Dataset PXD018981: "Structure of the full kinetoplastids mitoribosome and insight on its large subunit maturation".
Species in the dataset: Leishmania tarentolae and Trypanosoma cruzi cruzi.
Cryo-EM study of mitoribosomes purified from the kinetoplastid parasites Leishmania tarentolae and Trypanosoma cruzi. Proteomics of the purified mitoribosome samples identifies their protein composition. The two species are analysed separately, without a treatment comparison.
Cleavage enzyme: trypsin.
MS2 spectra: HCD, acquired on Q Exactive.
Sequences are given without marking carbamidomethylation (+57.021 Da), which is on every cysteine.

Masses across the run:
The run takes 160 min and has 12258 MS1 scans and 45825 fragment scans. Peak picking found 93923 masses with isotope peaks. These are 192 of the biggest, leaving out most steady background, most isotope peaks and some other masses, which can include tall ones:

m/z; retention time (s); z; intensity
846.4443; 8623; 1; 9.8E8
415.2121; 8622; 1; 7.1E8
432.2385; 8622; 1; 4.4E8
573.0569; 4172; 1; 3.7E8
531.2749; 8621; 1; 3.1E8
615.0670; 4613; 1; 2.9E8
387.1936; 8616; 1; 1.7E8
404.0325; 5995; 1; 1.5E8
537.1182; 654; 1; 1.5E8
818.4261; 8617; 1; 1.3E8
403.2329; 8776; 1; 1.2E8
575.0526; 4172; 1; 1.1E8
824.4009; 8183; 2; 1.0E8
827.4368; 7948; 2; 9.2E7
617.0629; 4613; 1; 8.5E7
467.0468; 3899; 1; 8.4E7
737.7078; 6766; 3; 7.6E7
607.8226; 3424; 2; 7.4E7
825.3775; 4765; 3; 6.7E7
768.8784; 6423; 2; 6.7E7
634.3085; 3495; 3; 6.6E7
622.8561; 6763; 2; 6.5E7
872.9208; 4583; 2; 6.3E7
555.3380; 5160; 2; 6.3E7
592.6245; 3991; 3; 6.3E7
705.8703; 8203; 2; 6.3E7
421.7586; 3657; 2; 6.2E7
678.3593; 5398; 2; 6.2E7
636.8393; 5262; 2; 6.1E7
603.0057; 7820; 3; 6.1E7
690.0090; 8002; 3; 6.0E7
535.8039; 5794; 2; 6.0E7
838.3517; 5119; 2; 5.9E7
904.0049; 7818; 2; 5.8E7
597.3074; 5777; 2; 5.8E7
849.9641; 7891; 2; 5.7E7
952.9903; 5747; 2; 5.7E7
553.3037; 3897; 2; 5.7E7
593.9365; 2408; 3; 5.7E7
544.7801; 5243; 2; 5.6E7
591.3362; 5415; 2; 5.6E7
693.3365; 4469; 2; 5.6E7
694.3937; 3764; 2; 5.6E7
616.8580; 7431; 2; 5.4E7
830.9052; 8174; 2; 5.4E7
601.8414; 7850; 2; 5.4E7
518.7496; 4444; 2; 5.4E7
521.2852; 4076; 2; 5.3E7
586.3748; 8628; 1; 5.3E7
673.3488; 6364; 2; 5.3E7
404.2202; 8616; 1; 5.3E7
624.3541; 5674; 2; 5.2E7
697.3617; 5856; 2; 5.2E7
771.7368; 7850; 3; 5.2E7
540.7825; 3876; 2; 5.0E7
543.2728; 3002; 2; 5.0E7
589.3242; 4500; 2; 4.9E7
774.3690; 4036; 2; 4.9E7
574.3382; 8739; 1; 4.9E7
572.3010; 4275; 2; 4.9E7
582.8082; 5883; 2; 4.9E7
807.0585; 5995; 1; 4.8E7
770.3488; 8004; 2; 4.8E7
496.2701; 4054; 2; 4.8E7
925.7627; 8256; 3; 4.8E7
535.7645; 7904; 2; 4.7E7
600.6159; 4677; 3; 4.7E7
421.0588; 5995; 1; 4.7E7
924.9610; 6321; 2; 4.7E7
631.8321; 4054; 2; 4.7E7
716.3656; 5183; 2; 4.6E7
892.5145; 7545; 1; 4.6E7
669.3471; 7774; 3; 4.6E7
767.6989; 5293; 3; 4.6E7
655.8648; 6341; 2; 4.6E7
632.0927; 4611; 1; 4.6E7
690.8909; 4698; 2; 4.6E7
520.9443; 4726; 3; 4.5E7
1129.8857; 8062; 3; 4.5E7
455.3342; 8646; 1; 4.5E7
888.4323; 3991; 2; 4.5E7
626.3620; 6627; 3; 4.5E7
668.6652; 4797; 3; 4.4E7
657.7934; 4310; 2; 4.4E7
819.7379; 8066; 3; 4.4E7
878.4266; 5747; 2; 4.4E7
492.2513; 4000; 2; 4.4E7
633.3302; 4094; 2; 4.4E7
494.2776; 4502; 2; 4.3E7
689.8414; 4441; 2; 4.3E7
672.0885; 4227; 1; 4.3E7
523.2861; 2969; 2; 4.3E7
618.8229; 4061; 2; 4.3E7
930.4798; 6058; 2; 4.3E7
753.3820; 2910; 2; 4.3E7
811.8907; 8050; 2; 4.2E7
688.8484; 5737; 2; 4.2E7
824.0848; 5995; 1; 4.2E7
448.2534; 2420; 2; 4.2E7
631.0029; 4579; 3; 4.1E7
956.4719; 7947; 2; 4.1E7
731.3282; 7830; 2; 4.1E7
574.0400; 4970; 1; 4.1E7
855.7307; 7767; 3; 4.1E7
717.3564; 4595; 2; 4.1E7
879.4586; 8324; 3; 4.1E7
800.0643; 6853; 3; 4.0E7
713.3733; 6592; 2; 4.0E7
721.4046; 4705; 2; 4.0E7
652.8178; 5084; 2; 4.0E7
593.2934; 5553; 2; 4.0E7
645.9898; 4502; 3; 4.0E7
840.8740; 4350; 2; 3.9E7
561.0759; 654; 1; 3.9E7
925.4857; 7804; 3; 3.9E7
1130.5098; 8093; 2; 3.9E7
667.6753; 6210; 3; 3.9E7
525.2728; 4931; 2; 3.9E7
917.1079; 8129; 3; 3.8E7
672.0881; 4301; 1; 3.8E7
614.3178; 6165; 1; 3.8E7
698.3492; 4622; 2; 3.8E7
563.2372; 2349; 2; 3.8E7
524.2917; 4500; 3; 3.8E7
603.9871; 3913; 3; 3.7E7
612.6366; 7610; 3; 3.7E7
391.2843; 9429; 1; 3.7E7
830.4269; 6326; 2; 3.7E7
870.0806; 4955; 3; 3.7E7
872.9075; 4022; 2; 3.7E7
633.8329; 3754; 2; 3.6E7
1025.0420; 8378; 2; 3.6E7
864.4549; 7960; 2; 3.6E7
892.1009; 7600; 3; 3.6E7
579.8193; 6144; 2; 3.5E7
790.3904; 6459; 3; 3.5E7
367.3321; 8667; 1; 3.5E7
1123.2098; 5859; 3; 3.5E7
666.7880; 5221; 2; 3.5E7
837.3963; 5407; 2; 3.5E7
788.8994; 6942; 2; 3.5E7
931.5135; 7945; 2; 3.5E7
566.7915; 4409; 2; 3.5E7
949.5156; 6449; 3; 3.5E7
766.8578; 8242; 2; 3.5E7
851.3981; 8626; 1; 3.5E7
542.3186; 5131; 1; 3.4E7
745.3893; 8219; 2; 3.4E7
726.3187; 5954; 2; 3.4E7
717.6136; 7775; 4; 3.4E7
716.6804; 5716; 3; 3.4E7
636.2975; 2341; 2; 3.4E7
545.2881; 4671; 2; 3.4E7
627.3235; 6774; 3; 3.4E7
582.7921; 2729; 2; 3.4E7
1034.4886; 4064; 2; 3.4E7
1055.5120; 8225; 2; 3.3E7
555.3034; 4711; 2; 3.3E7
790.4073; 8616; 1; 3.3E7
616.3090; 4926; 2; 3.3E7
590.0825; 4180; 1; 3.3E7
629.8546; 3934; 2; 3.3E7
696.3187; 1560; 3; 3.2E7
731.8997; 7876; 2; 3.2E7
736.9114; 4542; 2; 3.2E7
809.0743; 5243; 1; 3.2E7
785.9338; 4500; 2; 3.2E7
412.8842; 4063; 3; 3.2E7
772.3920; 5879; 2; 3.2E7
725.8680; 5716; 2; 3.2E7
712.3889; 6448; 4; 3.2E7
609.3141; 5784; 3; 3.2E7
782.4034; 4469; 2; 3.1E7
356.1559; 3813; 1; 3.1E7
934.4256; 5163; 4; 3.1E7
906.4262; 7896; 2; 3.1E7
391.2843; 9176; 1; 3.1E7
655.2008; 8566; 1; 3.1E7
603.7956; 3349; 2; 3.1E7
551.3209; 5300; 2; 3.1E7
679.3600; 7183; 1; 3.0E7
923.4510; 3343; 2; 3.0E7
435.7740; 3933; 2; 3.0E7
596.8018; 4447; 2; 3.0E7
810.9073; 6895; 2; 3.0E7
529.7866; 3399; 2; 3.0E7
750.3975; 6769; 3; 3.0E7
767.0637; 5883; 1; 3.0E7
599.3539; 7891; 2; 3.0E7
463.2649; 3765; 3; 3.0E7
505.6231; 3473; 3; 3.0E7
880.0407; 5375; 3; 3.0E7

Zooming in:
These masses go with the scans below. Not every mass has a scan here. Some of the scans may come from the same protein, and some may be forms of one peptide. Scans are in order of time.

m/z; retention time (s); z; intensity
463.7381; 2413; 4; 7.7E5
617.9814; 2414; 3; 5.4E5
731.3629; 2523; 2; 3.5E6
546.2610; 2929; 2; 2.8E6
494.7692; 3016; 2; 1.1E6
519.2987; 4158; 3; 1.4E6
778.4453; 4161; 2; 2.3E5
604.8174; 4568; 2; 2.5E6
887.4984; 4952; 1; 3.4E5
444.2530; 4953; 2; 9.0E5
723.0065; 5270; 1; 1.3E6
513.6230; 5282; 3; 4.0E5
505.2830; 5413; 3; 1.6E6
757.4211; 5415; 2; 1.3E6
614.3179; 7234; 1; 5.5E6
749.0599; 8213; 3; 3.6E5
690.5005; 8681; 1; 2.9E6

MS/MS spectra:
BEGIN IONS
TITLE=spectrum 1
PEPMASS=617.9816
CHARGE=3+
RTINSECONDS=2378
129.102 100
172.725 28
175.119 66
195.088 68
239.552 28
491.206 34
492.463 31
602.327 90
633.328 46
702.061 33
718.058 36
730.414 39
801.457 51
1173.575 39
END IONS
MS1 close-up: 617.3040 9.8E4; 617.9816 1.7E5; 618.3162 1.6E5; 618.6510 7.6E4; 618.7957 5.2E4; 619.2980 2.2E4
Fragment ions:
  175.119 y1 +R
  602.327 y5
  730.414 y6 +K
  801.457 y7 +A
  1173.575 y10 +DQE
  195.088 b2 +HG
Suggested sequence: HGNELKDQEAKGQLER
Conf.: 0.90
Not ruled out: none

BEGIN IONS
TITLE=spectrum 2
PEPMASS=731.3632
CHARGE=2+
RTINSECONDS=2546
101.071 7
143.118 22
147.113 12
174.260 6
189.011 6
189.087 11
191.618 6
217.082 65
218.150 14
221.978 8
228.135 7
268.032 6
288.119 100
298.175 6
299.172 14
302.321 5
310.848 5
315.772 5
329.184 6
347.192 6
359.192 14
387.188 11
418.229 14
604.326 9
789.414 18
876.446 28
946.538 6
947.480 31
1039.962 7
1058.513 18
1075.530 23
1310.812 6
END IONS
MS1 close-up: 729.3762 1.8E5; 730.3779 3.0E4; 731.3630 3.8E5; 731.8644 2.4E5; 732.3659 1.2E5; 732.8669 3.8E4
Fragment ions:
  147.113 y1 +K
  218.150 y2 +A
  347.192 y3 +E
  418.229 y4 +A
  604.326 y6 +SV
  789.414 y8 +GQ
  876.446 y9 +S
  947.480 y10 +A
  1075.530 y11 +Q
  217.082 b2 +SE
  288.119 b3 +A
  387.188 b4 +V
  329.184 y3-H2O
  1058.513 y11-NH3
  189.087 a2
  359.192 a4
  228.135 int(VQ)
  299.172 int(AVQ)
  101.071 Imm-Q
Suggested sequence: SEAVQASGQSVAEAK
Conf.: 0.99
Not ruled out: none

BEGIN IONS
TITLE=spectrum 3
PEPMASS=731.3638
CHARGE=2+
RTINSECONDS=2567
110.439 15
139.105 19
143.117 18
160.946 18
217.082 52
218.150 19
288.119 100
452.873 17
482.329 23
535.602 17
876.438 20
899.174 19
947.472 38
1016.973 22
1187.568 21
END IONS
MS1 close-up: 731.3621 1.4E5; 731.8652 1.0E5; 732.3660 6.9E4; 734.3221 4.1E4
The same precursor as scan 2 and at about the same time. The peaks in common include scan 2's b2, b3, y2, y9 and y10.
Fragment ions:
  218.150 y2 +AK
  876.438 y9
  947.472 y10 +A
  217.082 b2 +SE
  288.119 b3 +A
Suggested sequence: SEAVQASGQSVAEAK
Conf.: 0.90
Not ruled out: none

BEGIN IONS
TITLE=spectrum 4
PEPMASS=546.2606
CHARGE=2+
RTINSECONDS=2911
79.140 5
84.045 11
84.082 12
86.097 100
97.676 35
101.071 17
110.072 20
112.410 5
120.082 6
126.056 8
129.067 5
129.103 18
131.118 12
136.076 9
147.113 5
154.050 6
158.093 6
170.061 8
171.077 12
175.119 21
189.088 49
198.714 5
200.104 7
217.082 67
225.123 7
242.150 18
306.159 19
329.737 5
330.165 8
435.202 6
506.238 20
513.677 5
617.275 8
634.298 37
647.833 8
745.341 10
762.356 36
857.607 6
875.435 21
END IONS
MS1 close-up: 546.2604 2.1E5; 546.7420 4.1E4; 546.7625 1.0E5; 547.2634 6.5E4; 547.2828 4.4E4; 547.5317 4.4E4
Fragment ions:
  175.119 y1 +R
  306.159 y2 +M
  435.202 y3 +E
  506.238 y4 +A
  634.298 y5 +Q
  762.356 y6 +Q
  875.435 y7 +L
  217.082 b2 +SE
  330.165 b3 +L
  158.093 y1-NH3
  617.275 y5-NH3
  189.088 a2
  200.104 int(QA)
  242.150 int(LQ)
  84.045 Imm-E-H2O
  86.097 Imm-L/I
  101.071 Imm-Q
Suggested sequence: SELQQAEMR
Conf.: 0.99
Not ruled out: none

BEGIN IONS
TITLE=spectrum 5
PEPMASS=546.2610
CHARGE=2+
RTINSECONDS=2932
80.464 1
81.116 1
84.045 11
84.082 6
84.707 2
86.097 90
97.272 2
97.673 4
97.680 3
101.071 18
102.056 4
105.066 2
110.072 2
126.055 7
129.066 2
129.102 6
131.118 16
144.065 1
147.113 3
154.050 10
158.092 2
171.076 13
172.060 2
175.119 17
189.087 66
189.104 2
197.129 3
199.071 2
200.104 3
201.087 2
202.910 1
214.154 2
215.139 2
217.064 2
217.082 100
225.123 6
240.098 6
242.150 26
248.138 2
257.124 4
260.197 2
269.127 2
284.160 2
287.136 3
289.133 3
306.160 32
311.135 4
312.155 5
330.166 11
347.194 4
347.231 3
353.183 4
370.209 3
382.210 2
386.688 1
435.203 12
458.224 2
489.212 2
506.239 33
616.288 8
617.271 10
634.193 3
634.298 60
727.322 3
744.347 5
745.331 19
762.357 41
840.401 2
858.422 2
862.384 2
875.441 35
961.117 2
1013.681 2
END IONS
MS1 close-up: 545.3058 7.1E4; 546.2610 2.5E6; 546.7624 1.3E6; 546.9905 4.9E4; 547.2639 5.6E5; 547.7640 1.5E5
The same precursor as scan 4 and at about the same time. Recurring here: that scan's b3, y1, y2, y3, y4, y5, y6 and y7.
Fragment ions:
  175.119 y1 +R
  306.160 y2 +M
  435.203 y3 +E
  506.239 y4 +A
  634.298 y5 +Q
  762.357 y6 +Q
  875.441 y7 +L
  217.082 b2 +SE
  330.166 b3 +L
  458.224 b4 +Q
  158.092 y1-NH3
  289.133 y2-NH3
  489.212 y4-NH3
  616.288 y5-H2O
  617.271 y5-NH3
  744.347 y6-H2O
  745.331 y6-NH3
  858.422 y7-NH3
  199.071 b2-H2O
  312.155 b3-H2O
  189.087 a2
  200.104 int(QA)
  201.087 int(AE)
  214.154 int(LQ-CO)
  242.150 int(LQ)
  257.124 int(QQ)
  370.209 int(LQQ)
  84.045 Imm-E-H2O
  86.097 Imm-L/I
  101.071 Imm-Q
  102.056 Imm-E
Suggested sequence: SELQQAEMR
Conf.: 0.99
Not ruled out: none

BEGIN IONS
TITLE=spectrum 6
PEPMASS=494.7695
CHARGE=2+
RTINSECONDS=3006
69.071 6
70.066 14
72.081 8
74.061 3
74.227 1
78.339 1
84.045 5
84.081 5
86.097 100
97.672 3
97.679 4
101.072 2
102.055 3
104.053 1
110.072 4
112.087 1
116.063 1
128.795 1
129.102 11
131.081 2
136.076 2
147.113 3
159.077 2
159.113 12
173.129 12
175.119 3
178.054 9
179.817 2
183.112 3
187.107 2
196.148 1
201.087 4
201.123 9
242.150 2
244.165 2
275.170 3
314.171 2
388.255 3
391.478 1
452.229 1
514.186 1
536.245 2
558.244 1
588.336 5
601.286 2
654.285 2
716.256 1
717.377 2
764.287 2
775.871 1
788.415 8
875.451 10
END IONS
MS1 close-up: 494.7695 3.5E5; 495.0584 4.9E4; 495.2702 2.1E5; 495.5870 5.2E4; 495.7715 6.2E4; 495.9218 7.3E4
Fragment ions:
  147.113 y1 +K
  275.170 y2 +Q
  388.255 y3 +L
  588.336 y5 +AE
  717.377 y6 +E
  788.415 y7 +A
  875.451 y8 +S
  201.123 b2 +IS
  601.286 b6
  129.102 y1-H2O
  183.112 b2-H2O
  173.129 a2
  244.165 a3
  131.081 int(SA-CO)
  159.077 int(SA)
  201.087 int(AE)
  242.150 int(LQ)
  314.171 int(AEL)
  84.045 Imm-E-H2O
  84.081 Imm-K-NH3
  86.097 Imm-L/I
  101.072 Imm-Q
  102.055 Imm-E
Suggested sequence: ISAEAELQK
Conf.: 0.99
Not ruled out: none

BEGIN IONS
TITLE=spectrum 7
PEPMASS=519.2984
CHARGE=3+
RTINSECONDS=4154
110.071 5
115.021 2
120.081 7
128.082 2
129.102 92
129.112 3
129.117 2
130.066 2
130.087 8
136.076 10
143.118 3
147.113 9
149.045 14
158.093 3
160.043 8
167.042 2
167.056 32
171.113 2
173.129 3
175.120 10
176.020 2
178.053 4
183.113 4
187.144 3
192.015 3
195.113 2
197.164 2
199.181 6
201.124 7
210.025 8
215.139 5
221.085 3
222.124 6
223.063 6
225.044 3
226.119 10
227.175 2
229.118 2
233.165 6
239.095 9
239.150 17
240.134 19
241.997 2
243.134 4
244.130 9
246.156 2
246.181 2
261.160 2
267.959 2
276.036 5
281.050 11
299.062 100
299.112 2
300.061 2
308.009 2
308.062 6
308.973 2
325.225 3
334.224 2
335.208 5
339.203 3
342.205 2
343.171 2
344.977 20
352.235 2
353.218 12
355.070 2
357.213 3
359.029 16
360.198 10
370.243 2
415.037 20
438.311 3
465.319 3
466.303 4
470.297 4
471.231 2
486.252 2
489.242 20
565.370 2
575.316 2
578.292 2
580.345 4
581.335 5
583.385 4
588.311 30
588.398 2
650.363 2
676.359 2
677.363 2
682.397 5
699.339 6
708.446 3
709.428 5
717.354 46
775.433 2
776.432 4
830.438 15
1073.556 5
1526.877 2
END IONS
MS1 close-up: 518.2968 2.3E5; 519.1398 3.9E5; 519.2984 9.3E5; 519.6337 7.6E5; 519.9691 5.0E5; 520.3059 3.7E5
Fragment ions:
  175.120 y1 +R
  246.156 y2 +A
  360.198 y3 +N
  489.242 y4 +E
  588.311 y5 +V
  717.354 y6 +E
  830.438 y7 +I
  1073.556 y9 +DK
  650.363 y11^2 +LL
  370.243 b3 +QKL
  158.093 y1-NH3
  343.171 y3-NH3
  471.231 y4-H2O
  699.339 y6-H2O
  239.150 b2-H2O
  240.134 b2-NH3
  120.081 b2-H2O^2
  352.235 b3-H2O
  353.218 b3-NH3
  465.319 b4-H2O
  466.303 b4-NH3
  233.165 b4-H2O^2
  580.345 b5-H2O
  581.335 b5-NH3
  708.446 b6-H2O
  709.428 b6-NH3
  342.205 int(LLD)
  357.213 int(LDK)
  470.297 int(KLLD)
  129.112 Imm-R
Suggested sequence: QKLLDKIEVENAR
Conf.: 0.99
Not ruled out: none

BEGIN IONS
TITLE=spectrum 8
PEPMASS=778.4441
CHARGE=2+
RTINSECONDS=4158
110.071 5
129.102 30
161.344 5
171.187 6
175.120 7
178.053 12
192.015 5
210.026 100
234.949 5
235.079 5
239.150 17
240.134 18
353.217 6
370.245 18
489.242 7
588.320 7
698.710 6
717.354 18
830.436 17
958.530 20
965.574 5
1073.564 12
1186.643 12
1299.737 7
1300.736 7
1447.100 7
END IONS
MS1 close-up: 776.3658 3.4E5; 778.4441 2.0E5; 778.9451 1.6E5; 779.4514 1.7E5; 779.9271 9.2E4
Same neutral mass as scan 7, at another charge and at about the same time. Shared peaks include scan 7's b3, y1, y4, y5, y6, y7 and y9.
Fragment ions:
  175.120 y1 +R
  489.242 y4 +ENA
  588.320 y5 +V
  717.354 y6 +E
  830.436 y7 +I
  958.530 y8 +K
  1073.564 y9 +D
  1186.643 y10 +L
  1299.737 y11 +L
  370.245 b3 +QKL
  239.150 b2-H2O
  240.134 b2-NH3
  353.217 b3-NH3
  1300.736 y11 13C
Suggested sequence: QKLLDKIEVENAR
Conf.: 0.99
Not ruled out: none

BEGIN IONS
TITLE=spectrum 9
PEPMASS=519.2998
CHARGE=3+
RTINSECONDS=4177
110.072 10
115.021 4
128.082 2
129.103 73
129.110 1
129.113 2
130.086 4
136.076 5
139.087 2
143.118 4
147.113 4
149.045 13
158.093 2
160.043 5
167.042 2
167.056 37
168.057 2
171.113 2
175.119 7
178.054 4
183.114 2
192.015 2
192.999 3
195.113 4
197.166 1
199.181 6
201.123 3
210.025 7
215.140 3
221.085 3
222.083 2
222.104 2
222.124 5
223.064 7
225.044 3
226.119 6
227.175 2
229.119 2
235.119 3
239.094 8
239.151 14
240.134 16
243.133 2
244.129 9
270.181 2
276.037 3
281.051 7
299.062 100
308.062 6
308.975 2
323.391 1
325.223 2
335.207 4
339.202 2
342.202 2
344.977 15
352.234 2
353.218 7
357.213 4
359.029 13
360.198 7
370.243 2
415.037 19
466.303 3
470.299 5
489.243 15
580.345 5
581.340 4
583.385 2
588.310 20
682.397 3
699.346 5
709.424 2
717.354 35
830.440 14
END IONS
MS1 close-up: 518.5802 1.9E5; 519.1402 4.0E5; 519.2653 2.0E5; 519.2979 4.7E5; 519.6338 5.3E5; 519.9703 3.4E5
Same neutral mass as scan 8, in a different charge state and at about the same time. Recurring here: that scan's b3, y1, y4, y5, y6 and y7.
Fragment ions:
  175.119 y1 +R
  360.198 y3 +NA
  489.243 y4 +E
  588.310 y5 +V
  717.354 y6 +E
  830.440 y7 +I
  370.243 b3 +QKL
  158.093 y1-NH3
  699.346 y6-H2O
  239.151 b2-H2O
  240.134 b2-NH3
  352.234 b3-H2O
  353.218 b3-NH3
  466.303 b4-NH3
  580.345 b5-H2O
  581.340 b5-NH3
  709.424 b6-NH3
  342.202 int(LLD)
  357.213 int(LDK)
  470.299 int(KLLD)
  129.113 Imm-R
Suggested sequence: QKLLDKIEVENAR
Conf.: 0.99
Not ruled out: none

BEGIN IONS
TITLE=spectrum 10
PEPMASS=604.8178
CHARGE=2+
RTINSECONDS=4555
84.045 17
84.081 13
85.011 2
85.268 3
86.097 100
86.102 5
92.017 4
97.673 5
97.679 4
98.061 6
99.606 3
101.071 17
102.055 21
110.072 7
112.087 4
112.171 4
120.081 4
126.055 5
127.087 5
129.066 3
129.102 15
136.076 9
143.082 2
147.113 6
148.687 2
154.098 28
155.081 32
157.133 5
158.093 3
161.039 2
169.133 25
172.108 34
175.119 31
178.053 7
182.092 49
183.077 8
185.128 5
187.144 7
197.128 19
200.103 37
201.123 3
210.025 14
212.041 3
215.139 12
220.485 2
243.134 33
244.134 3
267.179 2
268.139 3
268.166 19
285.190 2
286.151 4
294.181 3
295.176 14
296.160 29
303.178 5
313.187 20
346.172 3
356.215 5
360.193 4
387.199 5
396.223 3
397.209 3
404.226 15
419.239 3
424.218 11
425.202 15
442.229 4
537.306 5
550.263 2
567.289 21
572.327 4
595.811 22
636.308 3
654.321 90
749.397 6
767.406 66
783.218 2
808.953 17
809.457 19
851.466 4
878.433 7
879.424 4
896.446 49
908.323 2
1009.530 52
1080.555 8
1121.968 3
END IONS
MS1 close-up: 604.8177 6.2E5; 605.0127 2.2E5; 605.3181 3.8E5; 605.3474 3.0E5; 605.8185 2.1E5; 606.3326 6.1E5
Fragment ions:
  175.119 y1 +R
  303.178 y2 +Q
  404.226 y3 +T
  567.289 y4 +Y
  654.321 y5 +S
  767.406 y6 +L
  896.446 y7 +E
  1009.530 y8 +L
  200.103 b2 +QA
  313.187 b3 +L
  442.229 b4 +E
  158.093 y1-NH3
  286.151 y2-NH3
  387.199 y3-NH3
  550.263 y4-NH3
  636.308 y5-H2O
  749.397 y6-H2O
  878.433 y7-H2O
  879.424 y7-NH3
  182.092 b2-H2O
  183.077 b2-NH3
  295.176 b3-H2O
  296.160 b3-NH3
  424.218 b4-H2O
  425.202 b4-NH3
  537.306 b5-H2O
  101.071 a1
  172.108 a2
  285.190 a3
  595.811 parent-H2O^2
  157.133 int(AL-CO)
  185.128 int(AL)
  201.123 int(LS)
  215.139 int(LE-CO)
  243.134 int(LE)
  356.215 int(LEL)
  84.045 Imm-E-H2O
  86.097 Imm-L/I
  102.055 Imm-E
  112.087 Imm-R-NH3
  136.076 Imm-Y
Suggested sequence: QALELSYTQR
Conf.: 0.99
Not ruled out: none

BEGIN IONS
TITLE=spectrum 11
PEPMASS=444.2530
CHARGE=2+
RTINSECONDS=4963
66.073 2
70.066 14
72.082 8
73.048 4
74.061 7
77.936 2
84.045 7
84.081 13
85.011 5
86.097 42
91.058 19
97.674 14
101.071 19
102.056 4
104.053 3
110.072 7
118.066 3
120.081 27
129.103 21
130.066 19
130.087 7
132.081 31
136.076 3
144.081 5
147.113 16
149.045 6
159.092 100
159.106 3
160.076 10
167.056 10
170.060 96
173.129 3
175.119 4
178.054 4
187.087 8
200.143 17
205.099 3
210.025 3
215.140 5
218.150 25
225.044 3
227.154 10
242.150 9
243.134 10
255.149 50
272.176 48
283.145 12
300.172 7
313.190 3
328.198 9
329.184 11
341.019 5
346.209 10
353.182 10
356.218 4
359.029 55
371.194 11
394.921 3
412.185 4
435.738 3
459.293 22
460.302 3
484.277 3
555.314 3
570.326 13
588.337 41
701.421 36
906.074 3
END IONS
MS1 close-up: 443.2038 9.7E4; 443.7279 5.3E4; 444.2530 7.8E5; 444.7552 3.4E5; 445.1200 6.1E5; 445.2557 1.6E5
Fragment ions:
  147.113 y1 +K
  218.150 y2 +A
  346.209 y3 +Q
  459.293 y4 +L
  588.337 y5 +E
  701.421 y6 +L
  300.172 b2 +WL
  129.103 y1-H2O
  130.087 y1-NH3
  328.198 y3-H2O
  329.184 y3-NH3
  570.326 y5-H2O
  272.176 a2
  435.738 parent-NH3^2
  313.190 int(LQA)
  353.182 int(ELQ-H2O)
  356.218 int(LEL)
  371.194 int(ELQ)
  484.277 int(LELQ)
  84.045 Imm-E-H2O
  84.081 Imm-K-NH3
  86.097 Imm-L/I
  101.071 Imm-Q
  102.056 Imm-E
  159.092 Imm-W
Suggested sequence: WLELQAK
Conf.: 0.99
Not ruled out: none

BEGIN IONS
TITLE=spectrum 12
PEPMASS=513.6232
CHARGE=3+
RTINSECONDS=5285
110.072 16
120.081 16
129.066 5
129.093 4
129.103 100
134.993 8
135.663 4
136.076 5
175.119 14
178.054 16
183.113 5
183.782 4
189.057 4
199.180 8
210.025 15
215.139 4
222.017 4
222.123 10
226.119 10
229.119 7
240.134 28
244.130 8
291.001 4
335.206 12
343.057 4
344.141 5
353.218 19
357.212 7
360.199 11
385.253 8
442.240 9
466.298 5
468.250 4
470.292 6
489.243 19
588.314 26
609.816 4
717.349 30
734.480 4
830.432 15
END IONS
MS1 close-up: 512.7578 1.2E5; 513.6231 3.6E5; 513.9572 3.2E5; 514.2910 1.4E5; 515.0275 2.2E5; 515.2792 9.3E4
Relative to scan 7, this peptide measures about 17.03 Da lighter. The peaks in common include that scan's y1, y3, y4, y5, y6 and y7. Shifted by that mass: that scan's b3 to 353.218.
Fragment ions:
  175.119 y1 +R
  360.199 y3 +NA
  489.243 y4 +E
  588.314 y5 +V
  717.349 y6 +E
  830.432 y7 +I
  240.134 b2 +(pyro)-QK
  353.218 b3 +L
  466.298 b4 +L
  222.123 b2-H2O
  335.206 b3-H2O
  357.212 int(LDK)
Suggested sequence: (pyro)-QKLLDKIEVENAR
Conf.: 0.99
Not ruled out: none

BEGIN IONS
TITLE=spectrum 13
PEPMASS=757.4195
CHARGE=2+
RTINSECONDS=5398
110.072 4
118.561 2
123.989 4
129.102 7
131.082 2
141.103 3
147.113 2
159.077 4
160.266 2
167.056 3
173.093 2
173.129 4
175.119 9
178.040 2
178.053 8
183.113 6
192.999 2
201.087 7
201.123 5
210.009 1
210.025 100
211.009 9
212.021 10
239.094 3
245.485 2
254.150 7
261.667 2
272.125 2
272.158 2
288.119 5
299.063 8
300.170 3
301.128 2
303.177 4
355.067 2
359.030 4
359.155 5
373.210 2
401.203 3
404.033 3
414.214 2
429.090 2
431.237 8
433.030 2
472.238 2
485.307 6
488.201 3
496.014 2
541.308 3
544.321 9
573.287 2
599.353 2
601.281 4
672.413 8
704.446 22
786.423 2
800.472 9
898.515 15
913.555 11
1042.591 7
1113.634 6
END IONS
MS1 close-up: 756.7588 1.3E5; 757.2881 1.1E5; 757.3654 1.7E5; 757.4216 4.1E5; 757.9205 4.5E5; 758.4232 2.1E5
Relative to scan 6, this peptide measures about 525.30 Da heavier. Shared peaks include that scan's b2 and b6. Moved by the same mass: that scan's y1 to 672.413 (y5 here), y2 to 800.472 (y6 here), y3 to 913.555 (y7 here), y5 to 1113.634 (y9 here).
Fragment ions:
  175.119 y1 +R
  303.177 y2 +Q
  431.237 y3 +Q
  544.321 y4 +L
  672.413 y5 +K
  800.472 y6 +Q
  913.555 y7 +L
  1042.591 y8 +E
  1113.634 y9 +A
  201.123 b2 +IS
  272.158 b3 +A
  401.203 b4 +E
  472.238 b5 +A
  601.281 b6 +E
  183.113 b2-H2O
  254.150 b3-H2O
  173.129 a2
  373.210 a4
  573.287 a6
  272.125 int(AEA)
  288.119 int(SAE)
  359.155 int(SAEA)
Suggested sequence: ISAEAELQKLQQR
Conf.: 0.99
Not ruled out: none

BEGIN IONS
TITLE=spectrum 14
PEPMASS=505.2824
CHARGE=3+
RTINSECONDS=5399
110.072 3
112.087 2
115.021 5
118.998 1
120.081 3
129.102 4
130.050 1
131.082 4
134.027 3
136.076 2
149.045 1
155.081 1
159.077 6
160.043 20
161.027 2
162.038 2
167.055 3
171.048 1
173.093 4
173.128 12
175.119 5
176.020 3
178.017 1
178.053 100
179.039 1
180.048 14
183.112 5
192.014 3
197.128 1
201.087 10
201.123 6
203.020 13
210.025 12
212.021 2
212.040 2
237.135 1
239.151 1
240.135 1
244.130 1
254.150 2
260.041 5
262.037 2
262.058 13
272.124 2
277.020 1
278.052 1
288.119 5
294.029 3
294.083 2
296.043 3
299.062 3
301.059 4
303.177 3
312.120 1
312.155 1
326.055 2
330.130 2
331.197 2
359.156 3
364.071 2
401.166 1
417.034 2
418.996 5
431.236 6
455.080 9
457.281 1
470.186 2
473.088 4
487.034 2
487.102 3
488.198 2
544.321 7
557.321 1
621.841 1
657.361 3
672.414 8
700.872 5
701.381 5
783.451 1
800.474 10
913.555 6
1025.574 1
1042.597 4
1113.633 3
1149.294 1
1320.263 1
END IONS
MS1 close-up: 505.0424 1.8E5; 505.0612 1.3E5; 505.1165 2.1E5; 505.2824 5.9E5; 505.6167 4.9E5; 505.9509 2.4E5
The same neutral mass as scan 13, in a different charge state and at about the same time. Shared peaks include scan 13's y2, y3, y4, y5, y6, y7, y8 and y9.
Fragment ions:
  175.119 y1 +R
  303.177 y2 +Q
  431.236 y3 +Q
  544.321 y4 +L
  672.414 y5 +K
  800.474 y6 +Q
  913.555 y7 +L
  457.281 y7^2
  1042.597 y8 +E
  1113.633 y9 +A
  557.321 y9^2
  621.841 y10^2 +E
  657.361 y11^2 +A
  700.872 y12^2 +S
  201.123 b2 +IS
  783.451 y6-NH3
  1025.574 y8-NH3
  183.112 b2-H2O
  254.150 b3-H2O
  173.128 a2
  272.124 int(AEA)
  288.119 int(SAE)
  312.120 int(EAE-H2O)
  330.130 int(EAE)
  359.156 int(SAEA)
  401.166 int(AEAE)
  112.087 Imm-R-NH3
Suggested sequence: ISAEAELQKLQQR
Conf.: 0.99
Not ruled out: none

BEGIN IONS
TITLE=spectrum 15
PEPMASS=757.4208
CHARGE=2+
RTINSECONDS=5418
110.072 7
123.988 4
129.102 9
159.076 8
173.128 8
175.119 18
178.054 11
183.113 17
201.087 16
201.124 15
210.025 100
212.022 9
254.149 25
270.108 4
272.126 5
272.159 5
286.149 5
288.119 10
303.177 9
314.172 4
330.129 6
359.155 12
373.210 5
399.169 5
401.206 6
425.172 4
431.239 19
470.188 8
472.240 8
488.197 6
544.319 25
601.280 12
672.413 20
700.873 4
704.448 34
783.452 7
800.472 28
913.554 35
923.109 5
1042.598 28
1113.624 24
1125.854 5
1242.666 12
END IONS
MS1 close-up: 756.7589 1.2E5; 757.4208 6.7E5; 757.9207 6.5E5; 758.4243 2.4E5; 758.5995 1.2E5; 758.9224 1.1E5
The same neutral mass as scan 14, at another charge and at about the same time. Recurring here: that scan's y3, y4, y5, y6, y7, y8, y9 and y12^2.
Fragment ions:
  175.119 y1 +R
  303.177 y2 +Q
  431.239 y3 +Q
  544.319 y4 +L
  672.413 y5 +K
  800.472 y6 +Q
  913.554 y7 +L
  1042.598 y8 +E
  1113.624 y9 +A
  1242.666 y10 +E
  700.873 y12^2 +SA
  201.124 b2 +IS
  272.159 b3 +A
  401.206 b4 +E
  472.240 b5 +A
  601.280 b6 +E
  286.149 y2-NH3
  783.452 y6-NH3
  183.113 b2-H2O
  254.149 b3-H2O
  173.128 a2
  373.210 a4
  159.076 int(SA)
  201.087 int(AE)
  270.108 int(SAE-H2O)
  272.126 int(AEA)
  288.119 int(SAE)
  314.172 int(AEL)
  330.129 int(EAE)
  359.155 int(SAEA)
Suggested sequence: ISAEAELQKLQQR
Conf.: 0.99
Not ruled out: none

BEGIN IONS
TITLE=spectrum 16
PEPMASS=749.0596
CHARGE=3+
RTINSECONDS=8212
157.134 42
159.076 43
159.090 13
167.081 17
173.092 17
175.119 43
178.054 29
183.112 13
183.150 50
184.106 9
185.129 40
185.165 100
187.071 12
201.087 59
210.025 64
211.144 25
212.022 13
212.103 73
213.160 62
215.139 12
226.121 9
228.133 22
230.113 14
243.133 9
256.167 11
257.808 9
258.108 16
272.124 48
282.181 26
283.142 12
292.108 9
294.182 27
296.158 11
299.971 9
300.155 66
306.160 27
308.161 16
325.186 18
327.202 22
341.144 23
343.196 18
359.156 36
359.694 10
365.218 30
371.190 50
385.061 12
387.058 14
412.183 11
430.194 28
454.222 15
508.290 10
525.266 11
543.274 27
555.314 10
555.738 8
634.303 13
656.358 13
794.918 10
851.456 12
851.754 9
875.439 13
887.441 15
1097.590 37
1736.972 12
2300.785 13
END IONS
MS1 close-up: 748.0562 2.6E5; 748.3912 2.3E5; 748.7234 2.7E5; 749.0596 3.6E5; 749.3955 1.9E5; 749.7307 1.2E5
Fragment ions:
  175.119 y1 +R
  306.160 y2 +M
  634.303 y5 +QAE
  875.439 y7 +LQ
  794.918 y13^2
  851.456 y14^2 +L
  159.076 b2 +AS
  230.113 b3 +A
  359.156 b4 +E
  430.194 b5 +A
  543.274 b6 +L
  656.358 b7 +L
  212.103 b3-H2O
  341.144 b4-H2O
  412.183 b5-H2O
  525.266 b6-H2O
  272.124 int(AEA)
  371.190 int(ELQ)
Suggested sequence: ASAEALLIEVRSELQQAEMR via the M+1 peak
Conf.: 0.99
Not ruled out: none

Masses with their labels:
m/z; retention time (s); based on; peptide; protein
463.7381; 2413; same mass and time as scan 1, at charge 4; HGNELKDQEAKGQLER; Major vault protein (A0A640KE01)
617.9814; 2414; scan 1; HGNELKDQEAKGQLER; Major vault protein (A0A640KE01)
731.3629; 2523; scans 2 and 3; SEAVQASGQSVAEAK; Major vault protein (A0A640KE01)
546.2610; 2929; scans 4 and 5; SELQQAEMR; Major vault protein (A0A640KE01)
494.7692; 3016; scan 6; ISAEAELQK; Major vault protein (A0A640KE01)
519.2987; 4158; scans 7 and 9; QKLLDKIEVENAR; Major vault protein (A0A640KE01)
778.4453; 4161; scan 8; QKLLDKIEVENAR; Major vault protein (A0A640KE01)
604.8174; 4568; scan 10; QALELSYTQR; Major vault protein (A0A640KE01)
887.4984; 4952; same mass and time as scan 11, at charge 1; WLELQAK; Major vault protein (A0A640KE01)
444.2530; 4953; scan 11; WLELQAK; Major vault protein (A0A640KE01)
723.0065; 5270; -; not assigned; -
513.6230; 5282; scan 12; (pyro)-QKLLDKIEVENAR; Major vault protein (A0A640KE01)
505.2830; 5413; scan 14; ISAEAELQKLQQR; Major vault protein (A0A640KE01)
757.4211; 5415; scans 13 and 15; ISAEAELQKLQQR; Major vault protein (A0A640KE01)
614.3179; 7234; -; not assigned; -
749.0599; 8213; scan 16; ASAEALLIEVRSELQQAEMR via the M+1 peak; Major vault protein (A0A640KE01)
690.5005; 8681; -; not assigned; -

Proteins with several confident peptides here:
- Scans 1, 2, 3, 4, 5, 6, 7, 8, 9, 10, 11, 12, 13, 14, 15 and 16: 9 peptides of Major vault protein (LtaPh_0500700, A0A640KE01). These scans cover residues 654-682, 685-726 and 732-754 of its 833 residues.